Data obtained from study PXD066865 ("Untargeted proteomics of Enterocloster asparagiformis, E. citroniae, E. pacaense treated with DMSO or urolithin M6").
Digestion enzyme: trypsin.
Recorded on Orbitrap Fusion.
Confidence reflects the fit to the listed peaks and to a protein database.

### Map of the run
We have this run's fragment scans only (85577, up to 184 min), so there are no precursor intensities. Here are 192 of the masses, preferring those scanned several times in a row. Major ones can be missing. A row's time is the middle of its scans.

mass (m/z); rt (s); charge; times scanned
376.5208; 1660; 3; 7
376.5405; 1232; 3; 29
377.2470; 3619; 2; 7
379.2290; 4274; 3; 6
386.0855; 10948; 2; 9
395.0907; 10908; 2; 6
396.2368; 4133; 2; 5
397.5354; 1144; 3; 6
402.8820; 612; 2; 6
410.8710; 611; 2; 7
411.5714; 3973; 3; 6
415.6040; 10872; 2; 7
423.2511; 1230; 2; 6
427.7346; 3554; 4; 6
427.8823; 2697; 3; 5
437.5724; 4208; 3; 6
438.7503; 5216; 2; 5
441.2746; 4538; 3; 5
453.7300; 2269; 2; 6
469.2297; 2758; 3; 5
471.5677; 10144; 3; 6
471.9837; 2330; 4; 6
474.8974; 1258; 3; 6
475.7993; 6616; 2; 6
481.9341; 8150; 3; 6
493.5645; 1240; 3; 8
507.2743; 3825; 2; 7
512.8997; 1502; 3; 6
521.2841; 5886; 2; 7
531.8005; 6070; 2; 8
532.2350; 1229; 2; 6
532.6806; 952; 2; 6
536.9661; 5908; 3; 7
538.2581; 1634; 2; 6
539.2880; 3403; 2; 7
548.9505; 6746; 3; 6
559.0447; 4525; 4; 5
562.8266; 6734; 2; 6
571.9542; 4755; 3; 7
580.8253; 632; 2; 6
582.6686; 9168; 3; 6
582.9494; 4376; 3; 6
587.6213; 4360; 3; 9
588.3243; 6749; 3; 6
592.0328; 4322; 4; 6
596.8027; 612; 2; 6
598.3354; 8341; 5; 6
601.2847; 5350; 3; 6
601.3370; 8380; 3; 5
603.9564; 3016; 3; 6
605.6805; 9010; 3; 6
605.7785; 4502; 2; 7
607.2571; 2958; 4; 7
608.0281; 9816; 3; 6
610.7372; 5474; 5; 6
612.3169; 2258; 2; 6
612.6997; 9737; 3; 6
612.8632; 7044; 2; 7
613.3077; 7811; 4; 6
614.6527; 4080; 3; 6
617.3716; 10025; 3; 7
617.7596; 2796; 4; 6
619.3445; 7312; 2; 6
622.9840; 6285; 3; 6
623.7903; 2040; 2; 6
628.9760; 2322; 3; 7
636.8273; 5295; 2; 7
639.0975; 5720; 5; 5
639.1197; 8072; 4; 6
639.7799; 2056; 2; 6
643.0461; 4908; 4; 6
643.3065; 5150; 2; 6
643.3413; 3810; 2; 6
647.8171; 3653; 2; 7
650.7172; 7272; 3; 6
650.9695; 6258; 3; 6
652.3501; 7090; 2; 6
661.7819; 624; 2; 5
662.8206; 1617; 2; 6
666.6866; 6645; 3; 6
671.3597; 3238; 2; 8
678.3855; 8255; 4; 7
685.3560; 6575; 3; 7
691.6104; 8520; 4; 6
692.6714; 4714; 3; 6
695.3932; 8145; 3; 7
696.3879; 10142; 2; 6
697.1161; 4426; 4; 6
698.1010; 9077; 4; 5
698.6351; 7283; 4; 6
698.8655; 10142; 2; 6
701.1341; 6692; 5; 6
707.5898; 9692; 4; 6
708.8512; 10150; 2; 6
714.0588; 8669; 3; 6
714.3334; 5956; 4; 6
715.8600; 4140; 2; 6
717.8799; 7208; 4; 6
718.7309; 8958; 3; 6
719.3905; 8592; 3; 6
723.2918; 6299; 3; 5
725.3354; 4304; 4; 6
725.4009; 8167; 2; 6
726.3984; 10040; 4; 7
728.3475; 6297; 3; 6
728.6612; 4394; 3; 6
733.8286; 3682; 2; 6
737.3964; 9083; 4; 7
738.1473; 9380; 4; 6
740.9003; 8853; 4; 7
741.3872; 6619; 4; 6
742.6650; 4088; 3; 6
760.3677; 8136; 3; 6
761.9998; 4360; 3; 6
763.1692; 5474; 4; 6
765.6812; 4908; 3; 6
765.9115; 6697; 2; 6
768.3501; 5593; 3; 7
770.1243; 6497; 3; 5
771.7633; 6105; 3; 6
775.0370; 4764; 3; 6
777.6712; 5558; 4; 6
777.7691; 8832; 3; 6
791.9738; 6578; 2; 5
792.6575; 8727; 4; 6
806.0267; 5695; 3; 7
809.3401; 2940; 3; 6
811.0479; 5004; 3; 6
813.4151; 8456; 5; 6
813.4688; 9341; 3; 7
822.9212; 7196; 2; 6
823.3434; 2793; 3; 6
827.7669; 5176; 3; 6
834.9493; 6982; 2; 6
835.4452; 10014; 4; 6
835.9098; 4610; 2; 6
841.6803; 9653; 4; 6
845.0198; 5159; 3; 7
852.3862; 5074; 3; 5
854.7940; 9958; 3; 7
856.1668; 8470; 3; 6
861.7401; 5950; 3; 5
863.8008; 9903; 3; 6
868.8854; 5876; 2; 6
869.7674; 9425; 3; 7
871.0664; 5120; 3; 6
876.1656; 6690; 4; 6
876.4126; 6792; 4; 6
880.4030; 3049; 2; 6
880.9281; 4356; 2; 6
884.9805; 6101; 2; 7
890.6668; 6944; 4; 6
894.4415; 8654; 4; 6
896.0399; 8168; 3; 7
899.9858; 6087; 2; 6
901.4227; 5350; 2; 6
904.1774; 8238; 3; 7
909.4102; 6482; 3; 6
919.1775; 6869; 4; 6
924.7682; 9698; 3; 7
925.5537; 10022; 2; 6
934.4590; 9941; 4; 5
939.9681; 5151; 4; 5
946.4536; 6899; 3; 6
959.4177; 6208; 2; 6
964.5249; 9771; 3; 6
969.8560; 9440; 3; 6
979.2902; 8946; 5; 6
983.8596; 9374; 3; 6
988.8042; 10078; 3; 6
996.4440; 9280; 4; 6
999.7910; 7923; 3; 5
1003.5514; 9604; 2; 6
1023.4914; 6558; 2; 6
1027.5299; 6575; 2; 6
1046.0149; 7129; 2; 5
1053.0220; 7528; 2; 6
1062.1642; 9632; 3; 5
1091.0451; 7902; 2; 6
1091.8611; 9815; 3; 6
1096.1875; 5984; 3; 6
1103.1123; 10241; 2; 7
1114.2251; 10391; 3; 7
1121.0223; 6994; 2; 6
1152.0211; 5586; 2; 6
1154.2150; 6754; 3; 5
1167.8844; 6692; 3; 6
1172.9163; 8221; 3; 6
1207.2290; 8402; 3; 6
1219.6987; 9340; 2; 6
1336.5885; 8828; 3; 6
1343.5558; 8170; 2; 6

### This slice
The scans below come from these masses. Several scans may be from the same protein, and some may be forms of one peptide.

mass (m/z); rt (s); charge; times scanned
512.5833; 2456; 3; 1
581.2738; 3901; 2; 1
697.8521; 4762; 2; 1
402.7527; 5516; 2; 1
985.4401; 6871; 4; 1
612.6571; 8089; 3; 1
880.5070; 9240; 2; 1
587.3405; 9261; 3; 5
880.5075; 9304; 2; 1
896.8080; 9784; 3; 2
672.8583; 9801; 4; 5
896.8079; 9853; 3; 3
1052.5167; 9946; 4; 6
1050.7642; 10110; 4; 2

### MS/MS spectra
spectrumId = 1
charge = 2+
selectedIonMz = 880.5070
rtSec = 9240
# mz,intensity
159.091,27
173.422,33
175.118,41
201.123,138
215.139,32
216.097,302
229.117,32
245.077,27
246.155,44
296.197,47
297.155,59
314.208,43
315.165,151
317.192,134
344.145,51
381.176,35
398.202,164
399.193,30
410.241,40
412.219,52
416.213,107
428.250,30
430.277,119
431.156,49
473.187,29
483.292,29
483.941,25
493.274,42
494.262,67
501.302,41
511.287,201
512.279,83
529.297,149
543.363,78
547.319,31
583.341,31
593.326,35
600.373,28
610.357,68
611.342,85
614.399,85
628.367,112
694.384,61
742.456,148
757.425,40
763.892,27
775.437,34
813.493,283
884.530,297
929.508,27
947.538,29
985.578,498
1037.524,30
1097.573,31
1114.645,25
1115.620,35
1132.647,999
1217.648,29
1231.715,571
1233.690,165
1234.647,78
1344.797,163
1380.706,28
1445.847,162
Proposed sequence: TNVTLVFTAAQALLAAR, 99%
Protein: Probable transaldolase (fsa, A0A3E2VCG7, Enterocloster citroniae)
Labelled peaks:
- 175.118: y(1)
- 246.155: y(2)
- 317.192: y(3)
- 430.277: y(4)
- 543.363: y(5)
- 614.399: y(6)
- 742.456: y(7)
- 813.493: y(8)
- 884.530: y(9)
- 985.578: y(10)
- 1132.647: y(11)
- 1231.715: y(12)
- 1344.797: y(13)
- 1445.847: y(14)
- 216.097: b(2)
- 315.165: b(3)
- 416.213: b(4)
- 529.297: b(5)
- 628.367: b(6)
- 775.437: b(7)
- 1217.648: b(12)
- 1114.645: y(11)-H2O
- 1115.620: y(11)-NH3
- 297.155: b(3)-H2O
- 398.202: b(4)-H2O
- 511.287: b(5)-H2O
- 610.357: b(6)-H2O
- 611.342: b(6)-NH3
- 757.425: b(7)-H2O
- 929.508: b(9)-H2O
- 501.302: a(5)
- 600.373: a(6)
- 201.123: VT internal
- 215.139: TL internal
- 296.197: VTL-H2O internal
- 314.208: VTL internal
- 428.250: NVTL internal

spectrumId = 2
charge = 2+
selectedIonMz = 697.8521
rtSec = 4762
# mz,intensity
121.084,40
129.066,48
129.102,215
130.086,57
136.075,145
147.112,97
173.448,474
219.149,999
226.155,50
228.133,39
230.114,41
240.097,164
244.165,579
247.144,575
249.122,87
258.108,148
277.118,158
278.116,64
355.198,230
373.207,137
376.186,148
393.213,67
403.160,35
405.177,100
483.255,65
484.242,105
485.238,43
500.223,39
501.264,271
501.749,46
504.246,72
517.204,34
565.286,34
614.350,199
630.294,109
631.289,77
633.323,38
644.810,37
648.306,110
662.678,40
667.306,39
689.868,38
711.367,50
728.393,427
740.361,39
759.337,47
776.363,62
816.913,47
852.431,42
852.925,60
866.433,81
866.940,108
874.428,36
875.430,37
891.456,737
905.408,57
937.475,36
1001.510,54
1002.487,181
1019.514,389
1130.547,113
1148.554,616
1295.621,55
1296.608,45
Proposed sequence: VFEQYNLQEPK, 99%
Protein: ABC transporter, solute-binding protein (CLOSTASPAR_04122, C0D4C8, [Clostridium] asparagiforme)
Labelled peaks:
- 147.112: y(1)
- 244.165: y(2)
- 373.207: y(3)
- 501.264: y(4)
- 614.350: y(5)
- 728.393: y(6)
- 891.456: y(7)
- 1019.514: y(8)
- 1148.554: y(9)
- 1295.621: y(10)
- 247.144: b(2)
- 376.186: b(3)
- 504.246: b(4)
- 667.306: b(5)
- 129.102: y(1)-H2O
- 130.086: y(1)-NH3
- 226.155: y(2)-H2O
- 355.198: y(3)-H2O
- 483.255: y(4)-H2O
- 484.242: y(4)-NH3
- 711.367: y(6)-NH3
- 874.428: y(7)-NH3
- 1001.510: y(8)-H2O
- 1002.487: y(8)-NH3
- 501.749: y(8)-NH3(2+)
- 1130.547: y(9)-H2O
- 219.149: a(2)
- 228.133: NL internal
- 230.114: EQ-CO internal
- 240.097: EQ-H2O internal
- 249.122: FE-CO internal
- 258.108: EQ internal
- 277.118: FE internal
- 405.177: FEQ internal
- 485.238: NLQE internal
- 136.075: imm Y
- 875.430: y(7)-NH3 M+1

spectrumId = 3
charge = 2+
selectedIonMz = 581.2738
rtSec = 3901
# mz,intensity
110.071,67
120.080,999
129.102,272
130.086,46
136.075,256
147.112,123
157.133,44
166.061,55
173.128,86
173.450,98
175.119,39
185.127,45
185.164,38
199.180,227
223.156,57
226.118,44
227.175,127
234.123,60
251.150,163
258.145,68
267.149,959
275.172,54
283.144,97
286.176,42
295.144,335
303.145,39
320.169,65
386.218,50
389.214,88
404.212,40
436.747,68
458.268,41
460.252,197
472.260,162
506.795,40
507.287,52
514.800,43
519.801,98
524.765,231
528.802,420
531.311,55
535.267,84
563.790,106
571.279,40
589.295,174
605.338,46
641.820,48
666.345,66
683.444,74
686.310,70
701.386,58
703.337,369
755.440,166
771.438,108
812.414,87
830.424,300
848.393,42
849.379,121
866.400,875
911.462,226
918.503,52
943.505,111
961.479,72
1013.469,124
Proposed sequence: FFYNEANQK picked at isotope +1, 99%
Protein: ABC transporter, solute-binding protein (CLOSTASPAR_04122, C0D4C8, [Clostridium] asparagiforme)
Labelled peaks:
- 147.112: y(1)
- 275.172: y(2)
- 389.214: y(3)
- 460.252: y(4)
- 589.295: y(5)
- 703.337: y(6)
- 866.400: y(7)
- 1013.469: y(8)
- 295.144: b(2)
- 129.102: y(1)-H2O
- 130.086: y(1)-NH3
- 258.145: y(2)-NH3
- 571.279: y(5)-H2O
- 686.310: y(6)-NH3
- 848.393: y(7)-H2O
- 849.379: y(7)-NH3
- 267.149: a(2)
- 120.080: imm F
- 136.075: imm Y

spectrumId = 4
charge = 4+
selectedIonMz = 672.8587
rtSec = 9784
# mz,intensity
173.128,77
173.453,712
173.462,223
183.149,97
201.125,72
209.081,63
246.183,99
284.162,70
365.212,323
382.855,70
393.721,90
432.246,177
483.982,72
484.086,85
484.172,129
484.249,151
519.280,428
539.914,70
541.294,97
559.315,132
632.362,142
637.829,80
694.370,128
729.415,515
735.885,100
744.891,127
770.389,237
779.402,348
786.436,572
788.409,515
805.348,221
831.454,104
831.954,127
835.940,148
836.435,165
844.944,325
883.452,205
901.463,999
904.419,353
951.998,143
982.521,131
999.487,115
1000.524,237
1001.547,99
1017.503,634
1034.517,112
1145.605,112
Proposed sequence: EGRDFAEVIKEITSIVDGPISGEVK, 99%
Protein: Probable transaldolase (fsa, A0A3E2VCG7, Enterocloster citroniae)
Labelled peaks:
- 246.183: y(2)
- 432.246: y(4)
- 519.280: y(5)
- 632.362: y(6)
- 729.415: y(7)
- 365.212: y(7)(2+)
- 786.436: y(8)
- 393.721: y(8)(2+)
- 901.463: y(9)
- 1000.524: y(10)
- 805.348: b(7)
- 904.419: b(8)
- 1017.503: b(9)
- 1145.605: b(10)
- 637.829: b(11)(2+)
- 694.370: b(12)(2+)
- 744.891: b(13)(2+)
- 788.409: b(14)(2+)
- 844.944: b(15)(2+)
- 951.998: b(17)(2+)
- 883.452: y(9)-H2O
- 982.521: y(10)-H2O
- 999.487: b(9)-H2O
- 735.885: b(13)-H2O(2+)
- 779.402: b(14)-H2O(2+)
- 835.940: b(15)-H2O(2+)
- 836.435: b(15)-NH3(2+)
- 173.128: SI-CO internal
- 201.125: SI internal

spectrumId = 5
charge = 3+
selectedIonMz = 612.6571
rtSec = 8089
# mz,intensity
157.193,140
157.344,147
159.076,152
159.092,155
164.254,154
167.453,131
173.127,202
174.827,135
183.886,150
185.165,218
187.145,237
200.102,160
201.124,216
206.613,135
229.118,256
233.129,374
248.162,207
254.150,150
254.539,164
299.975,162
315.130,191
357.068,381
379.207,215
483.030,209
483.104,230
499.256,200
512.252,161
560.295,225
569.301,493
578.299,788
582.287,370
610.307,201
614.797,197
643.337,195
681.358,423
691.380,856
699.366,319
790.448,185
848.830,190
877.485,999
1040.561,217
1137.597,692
Proposed sequence: AGADIATVPYSVLAQMTK, 99%
Protein: Probable transaldolase (fsa, A0A3E2VCG7, Enterocloster citroniae)
Labelled peaks:
- 248.162: y(2)
- 379.207: y(3)
- 578.299: y(5)
- 691.380: y(6)
- 790.448: y(7)
- 877.485: y(8)
- 1040.561: y(9)
- 1137.597: y(10)
- 569.301: y(10)(2+)
- 200.102: b(3)
- 315.130: b(4)
- 499.256: b(6)
- 699.366: b(8)
- 560.295: y(5)-H2O
- 582.287: b(7)-H2O
- 681.358: b(8)-H2O
- 173.127: TV-CO internal
- 201.124: TV internal
- 229.118: DI internal

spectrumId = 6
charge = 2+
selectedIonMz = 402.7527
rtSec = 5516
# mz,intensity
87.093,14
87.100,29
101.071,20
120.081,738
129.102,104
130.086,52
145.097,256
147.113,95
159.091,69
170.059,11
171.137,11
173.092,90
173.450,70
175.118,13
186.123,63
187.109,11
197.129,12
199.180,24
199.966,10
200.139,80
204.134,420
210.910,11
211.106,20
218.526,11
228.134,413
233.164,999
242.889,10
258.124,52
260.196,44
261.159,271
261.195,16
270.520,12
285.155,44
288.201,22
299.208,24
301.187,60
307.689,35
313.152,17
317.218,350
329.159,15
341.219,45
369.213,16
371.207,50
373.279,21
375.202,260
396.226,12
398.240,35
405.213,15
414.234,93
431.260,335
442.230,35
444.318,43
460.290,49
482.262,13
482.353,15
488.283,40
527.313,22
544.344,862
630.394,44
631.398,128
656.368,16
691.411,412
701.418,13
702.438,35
Proposed sequence: LFINIGK, 99%
Protein: ATP-dependent RNA helicase CshA (ABID13_001046, A0A3E2VL86, Enterocloster citroniae)
Labelled peaks:
- 147.113: y(1)
- 204.134: y(2)
- 317.218: y(3)
- 431.260: y(4)
- 544.344: y(5)
- 691.411: y(6)
- 261.159: b(2)
- 488.283: b(4)
- 129.102: y(1)-H2O
- 130.086: y(1)-NH3
- 186.123: y(2)-H2O
- 187.109: y(2)-NH3
- 299.208: y(3)-H2O
- 414.234: y(4)-NH3
- 527.313: y(5)-NH3
- 233.164: a(2)
- 460.290: a(4)
- 200.139: IN-CO internal
- 228.134: IN internal
- 285.155: NIG internal
- 341.219: INI internal
- 375.202: FIN internal
- 398.240: INIG internal
- 120.081: imm F

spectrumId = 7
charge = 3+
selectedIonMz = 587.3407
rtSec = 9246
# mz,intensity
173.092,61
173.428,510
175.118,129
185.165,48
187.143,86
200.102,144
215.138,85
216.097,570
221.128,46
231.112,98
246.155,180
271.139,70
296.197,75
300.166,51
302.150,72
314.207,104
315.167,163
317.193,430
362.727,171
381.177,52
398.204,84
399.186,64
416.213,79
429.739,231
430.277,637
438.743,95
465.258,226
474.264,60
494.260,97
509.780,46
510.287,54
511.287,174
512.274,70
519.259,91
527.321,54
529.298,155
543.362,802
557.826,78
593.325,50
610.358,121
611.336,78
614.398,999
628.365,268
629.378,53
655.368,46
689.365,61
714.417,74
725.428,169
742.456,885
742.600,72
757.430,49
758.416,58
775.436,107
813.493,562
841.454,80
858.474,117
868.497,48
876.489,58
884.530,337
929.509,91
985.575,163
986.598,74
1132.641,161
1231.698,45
Same neutral mass as scan 1, at another charge and at about the same time. Shared peaks include scan 1's y(4), y(5), y(6), y(7), y(8), y(9), y(10) and y(11).
Proposed sequence: TNVTLVFTAAQALLAAR, 99%
Protein: Probable transaldolase (fsa, A0A3E2VCG7, Enterocloster citroniae)
Labelled peaks:
- 175.118: y(1)
- 246.155: y(2)
- 317.193: y(3)
- 430.277: y(4)
- 543.362: y(5)
- 614.398: y(6)
- 742.456: y(7)
- 813.493: y(8)
- 884.530: y(9)
- 985.575: y(10)
- 1132.641: y(11)
- 216.097: b(2)
- 315.167: b(3)
- 416.213: b(4)
- 529.298: b(5)
- 628.365: b(6)
- 775.436: b(7)
- 876.489: b(8)
- 300.166: y(3)-NH3
- 725.428: y(7)-NH3
- 557.826: y(11)-H2O(2+)
- 714.417: y(14)-H2O(2+)
- 398.204: b(4)-H2O
- 399.186: b(4)-NH3
- 511.287: b(5)-H2O
- 512.274: b(5)-NH3
- 610.358: b(6)-H2O
- 611.336: b(6)-NH3
- 757.430: b(7)-H2O
- 858.474: b(8)-H2O
- 929.509: b(9)-H2O
- 173.092: TA internal
- 187.143: TL-CO internal
- 200.102: AQ internal
- 215.138: TL internal
- 271.139: AAQ internal
- 296.197: VTL-H2O internal
- 314.207: VTL internal

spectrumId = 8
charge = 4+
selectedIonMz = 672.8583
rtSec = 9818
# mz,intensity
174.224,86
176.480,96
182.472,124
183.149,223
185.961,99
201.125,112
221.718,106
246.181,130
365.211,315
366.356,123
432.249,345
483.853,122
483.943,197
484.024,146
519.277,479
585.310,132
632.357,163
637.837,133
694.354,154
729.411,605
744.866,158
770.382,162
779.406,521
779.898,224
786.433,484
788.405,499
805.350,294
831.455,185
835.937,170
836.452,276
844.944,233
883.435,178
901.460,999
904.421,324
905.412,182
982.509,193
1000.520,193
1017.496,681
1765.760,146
Same precursor as scan 4. Recurring here: scan 4's y(4), y(5), y(6), y(7), y(7)(2+), y(8), y(9) and y(10).
Proposed sequence: EGRDFAEVIKEITSIVDGPISGEVK, 99%
Protein: Probable transaldolase (fsa, A0A3E2VCG7, Enterocloster citroniae)
Labelled peaks:
- 246.181: y(2)
- 432.249: y(4)
- 519.277: y(5)
- 632.357: y(6)
- 729.411: y(7)
- 365.211: y(7)(2+)
- 786.433: y(8)
- 901.460: y(9)
- 1000.520: y(10)
- 836.452: y(16)(2+)
- 805.350: b(7)
- 904.421: b(8)
- 1017.496: b(9)
- 694.354: b(12)(2+)
- 788.405: b(14)(2+)
- 844.944: b(15)(2+)
- 883.435: y(9)-H2O
- 982.509: y(10)-H2O
- 779.406: b(14)-H2O(2+)
- 779.898: b(14)-NH3(2+)
- 835.937: b(15)-H2O(2+)
- 201.125: SI internal

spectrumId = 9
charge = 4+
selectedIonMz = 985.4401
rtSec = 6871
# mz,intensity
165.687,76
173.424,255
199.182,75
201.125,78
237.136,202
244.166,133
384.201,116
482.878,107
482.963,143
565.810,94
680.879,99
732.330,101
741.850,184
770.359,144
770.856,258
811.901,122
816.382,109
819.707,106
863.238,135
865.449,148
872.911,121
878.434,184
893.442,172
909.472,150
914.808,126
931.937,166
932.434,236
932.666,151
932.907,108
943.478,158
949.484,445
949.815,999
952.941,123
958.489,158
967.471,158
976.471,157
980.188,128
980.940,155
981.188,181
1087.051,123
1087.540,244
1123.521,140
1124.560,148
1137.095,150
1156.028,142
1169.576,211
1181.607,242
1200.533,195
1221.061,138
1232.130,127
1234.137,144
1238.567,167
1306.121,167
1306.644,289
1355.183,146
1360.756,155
Proposed sequence: no reliable match

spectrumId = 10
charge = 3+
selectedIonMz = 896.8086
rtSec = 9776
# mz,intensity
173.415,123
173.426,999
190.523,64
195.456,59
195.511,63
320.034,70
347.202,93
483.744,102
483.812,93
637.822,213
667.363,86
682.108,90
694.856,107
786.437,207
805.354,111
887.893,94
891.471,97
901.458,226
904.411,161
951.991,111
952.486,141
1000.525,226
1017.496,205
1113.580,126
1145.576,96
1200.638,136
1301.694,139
Same neutral mass as scan 8, at another charge. Shared peaks include scan 8's b(7), b(8), b(9), y(8), y(9) and y(10).
Proposed sequence: EGRDFAEVIKEITSIVDGPISGEVK, 90%
Protein: Probable transaldolase (fsa, A0A3E2VCG7, Enterocloster citroniae)
Labelled peaks:
- 786.437: y(8)
- 901.458: y(9)
- 1000.525: y(10)
- 1200.638: y(12)
- 1301.694: y(13)
- 805.354: b(7)
- 904.411: b(8)
- 1017.496: b(9)
- 1145.576: b(10)
- 637.822: b(11)(2+)
- 951.991: b(17)(2+)
- 952.486: b(17)(2+) M+1

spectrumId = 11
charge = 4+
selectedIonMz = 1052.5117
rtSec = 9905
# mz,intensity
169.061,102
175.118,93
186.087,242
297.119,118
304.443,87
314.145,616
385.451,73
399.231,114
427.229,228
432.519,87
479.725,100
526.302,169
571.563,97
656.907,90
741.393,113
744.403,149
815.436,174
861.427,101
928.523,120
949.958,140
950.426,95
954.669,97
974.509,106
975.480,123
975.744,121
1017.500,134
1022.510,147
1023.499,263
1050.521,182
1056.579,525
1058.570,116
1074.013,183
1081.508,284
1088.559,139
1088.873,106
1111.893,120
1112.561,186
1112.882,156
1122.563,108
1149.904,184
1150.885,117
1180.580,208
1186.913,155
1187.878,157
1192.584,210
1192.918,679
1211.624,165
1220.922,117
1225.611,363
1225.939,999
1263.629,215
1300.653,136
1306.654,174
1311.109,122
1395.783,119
Proposed sequence: no confident match

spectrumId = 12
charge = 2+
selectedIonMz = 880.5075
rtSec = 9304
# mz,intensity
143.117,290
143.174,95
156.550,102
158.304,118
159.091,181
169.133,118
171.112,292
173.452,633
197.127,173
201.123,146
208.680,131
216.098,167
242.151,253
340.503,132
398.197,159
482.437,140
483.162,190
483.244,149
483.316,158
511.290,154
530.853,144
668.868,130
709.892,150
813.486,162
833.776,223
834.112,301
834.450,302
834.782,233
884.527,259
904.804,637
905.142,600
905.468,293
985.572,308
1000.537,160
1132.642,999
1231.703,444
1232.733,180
The same neutral mass as scan 7, at another charge. Recurring here: scan 7's b(2), y(8), y(9), y(10) and y(11).
Proposed sequence: TNVTLVFTAAQALLAAR, 90%
Protein: Probable transaldolase (fsa, A0A3E2VCG7, Enterocloster citroniae)
Labelled peaks:
- 813.486: y(8)
- 884.527: y(9)
- 985.572: y(10)
- 1132.642: y(11)
- 1231.703: y(12)
- 216.098: b(2)
- 398.197: b(4)-H2O
- 511.290: b(5)-H2O
- 1000.537: b(10)-H2O

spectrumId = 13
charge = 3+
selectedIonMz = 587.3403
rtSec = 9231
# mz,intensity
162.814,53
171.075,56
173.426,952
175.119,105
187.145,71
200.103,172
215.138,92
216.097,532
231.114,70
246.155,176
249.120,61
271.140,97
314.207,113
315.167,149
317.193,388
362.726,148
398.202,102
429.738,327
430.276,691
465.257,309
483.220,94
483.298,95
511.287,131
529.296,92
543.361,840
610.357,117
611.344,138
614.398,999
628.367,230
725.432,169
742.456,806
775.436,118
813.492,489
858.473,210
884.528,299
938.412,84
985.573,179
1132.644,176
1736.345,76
The same neutral mass as scan 1, at another charge and at about the same time. The peaks in common include scan 1's y(4), y(5), y(6), y(7), y(8), y(9), y(10) and y(11).
Proposed sequence: TNVTLVFTAAQALLAAR, 99%
Protein: Probable transaldolase (fsa, A0A3E2VCG7, Enterocloster citroniae)
Labelled peaks:
- 175.119: y(1)
- 246.155: y(2)
- 317.193: y(3)
- 430.276: y(4)
- 543.361: y(5)
- 614.398: y(6)
- 742.456: y(7)
- 813.492: y(8)
- 884.528: y(9)
- 985.573: y(10)
- 1132.644: y(11)
- 216.097: b(2)
- 315.167: b(3)
- 529.296: b(5)
- 628.367: b(6)
- 775.436: b(7)
- 725.432: y(7)-NH3
- 398.202: b(4)-H2O
- 511.287: b(5)-H2O
- 610.357: b(6)-H2O
- 611.344: b(6)-NH3
- 858.473: b(8)-H2O
- 187.145: TL-CO internal
- 200.103: AQ internal
- 215.138: TL internal
- 271.140: AAQ internal
- 314.207: VTL internal

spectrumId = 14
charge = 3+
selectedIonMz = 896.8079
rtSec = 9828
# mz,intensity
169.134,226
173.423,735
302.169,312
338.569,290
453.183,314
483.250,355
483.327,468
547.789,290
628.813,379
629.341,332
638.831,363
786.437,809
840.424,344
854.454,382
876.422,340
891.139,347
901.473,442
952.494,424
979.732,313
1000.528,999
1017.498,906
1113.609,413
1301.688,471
The same precursor as scan 10. Recurring here: scan 10's b(9), y(8), y(9), y(10) and y(13).
Proposed sequence: EGRDFAEVIKEITSIVDGPISGEVK, 90%
Protein: Probable transaldolase (fsa, A0A3E2VCG7, Enterocloster citroniae)
Labelled peaks:
- 786.437: y(8)
- 901.473: y(9)
- 1000.528: y(10)
- 1113.609: y(11)
- 1301.688: y(13)
- 1017.498: b(9)
- 628.813: b(11)-H2O(2+)
- 891.139: prec-NH3(3+)
- 302.169: ITS internal

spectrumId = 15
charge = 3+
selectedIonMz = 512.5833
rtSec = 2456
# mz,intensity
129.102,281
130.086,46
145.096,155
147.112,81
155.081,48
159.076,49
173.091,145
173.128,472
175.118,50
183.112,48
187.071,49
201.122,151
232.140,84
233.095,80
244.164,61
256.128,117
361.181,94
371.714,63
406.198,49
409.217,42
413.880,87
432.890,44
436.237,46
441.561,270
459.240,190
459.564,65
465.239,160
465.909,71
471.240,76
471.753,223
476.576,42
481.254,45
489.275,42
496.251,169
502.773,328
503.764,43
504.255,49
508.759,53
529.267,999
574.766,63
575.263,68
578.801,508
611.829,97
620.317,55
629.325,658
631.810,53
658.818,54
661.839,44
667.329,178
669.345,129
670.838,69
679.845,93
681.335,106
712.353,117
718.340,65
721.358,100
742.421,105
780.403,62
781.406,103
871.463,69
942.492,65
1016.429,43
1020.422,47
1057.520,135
Proposed sequence: no peptide assigned

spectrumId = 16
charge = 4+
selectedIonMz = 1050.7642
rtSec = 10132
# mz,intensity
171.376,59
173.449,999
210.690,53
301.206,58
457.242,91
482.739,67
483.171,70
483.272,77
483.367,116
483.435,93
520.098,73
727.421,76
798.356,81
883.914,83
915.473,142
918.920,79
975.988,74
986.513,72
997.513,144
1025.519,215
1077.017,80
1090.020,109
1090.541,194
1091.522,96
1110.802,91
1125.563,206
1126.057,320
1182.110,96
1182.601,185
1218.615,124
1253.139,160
Proposed sequence: no confident match

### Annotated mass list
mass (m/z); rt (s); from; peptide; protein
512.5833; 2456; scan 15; no label; -
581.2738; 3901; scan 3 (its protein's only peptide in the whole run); FFYNEANQK picked at isotope +1; ABC transporter, solute-binding protein (C0D4C8) (rests on one peptide)
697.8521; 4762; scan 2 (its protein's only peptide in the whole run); VFEQYNLQEPK; ABC transporter, solute-binding protein (C0D4C8) (rests on one peptide)
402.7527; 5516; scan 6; LFINIGK; ATP-dependent RNA helicase CshA (A0A3E2VL86)
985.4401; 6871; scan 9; no label; -
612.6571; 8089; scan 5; AGADIATVPYSVLAQMTK; fsa
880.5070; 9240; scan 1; TNVTLVFTAAQALLAAR; fsa
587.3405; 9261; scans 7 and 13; TNVTLVFTAAQALLAAR; fsa
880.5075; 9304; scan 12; TNVTLVFTAAQALLAAR; fsa
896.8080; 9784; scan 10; EGRDFAEVIKEITSIVDGPISGEVK; fsa
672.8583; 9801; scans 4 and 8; EGRDFAEVIKEITSIVDGPISGEVK; fsa
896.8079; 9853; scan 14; EGRDFAEVIKEITSIVDGPISGEVK; fsa
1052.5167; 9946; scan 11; no label; -
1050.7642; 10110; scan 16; no label; -

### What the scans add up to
- Scans 1, 4, 5, 7, 8, 10, 12, 13 and 14: 3 peptides of Probable transaldolase (fsa, A0A3E2VCG7, Enterocloster citroniae). These scans cover residues 35-59, 106-122 and 179-196 of its 217 residues.
- Scans 2 and 3: 2 peptides of ABC transporter, solute-binding protein (CLOSTASPAR_04122, C0D4C8, [Clostridium] asparagiforme). These scans cover residues 177-187 and 353-361 of its 448 residues.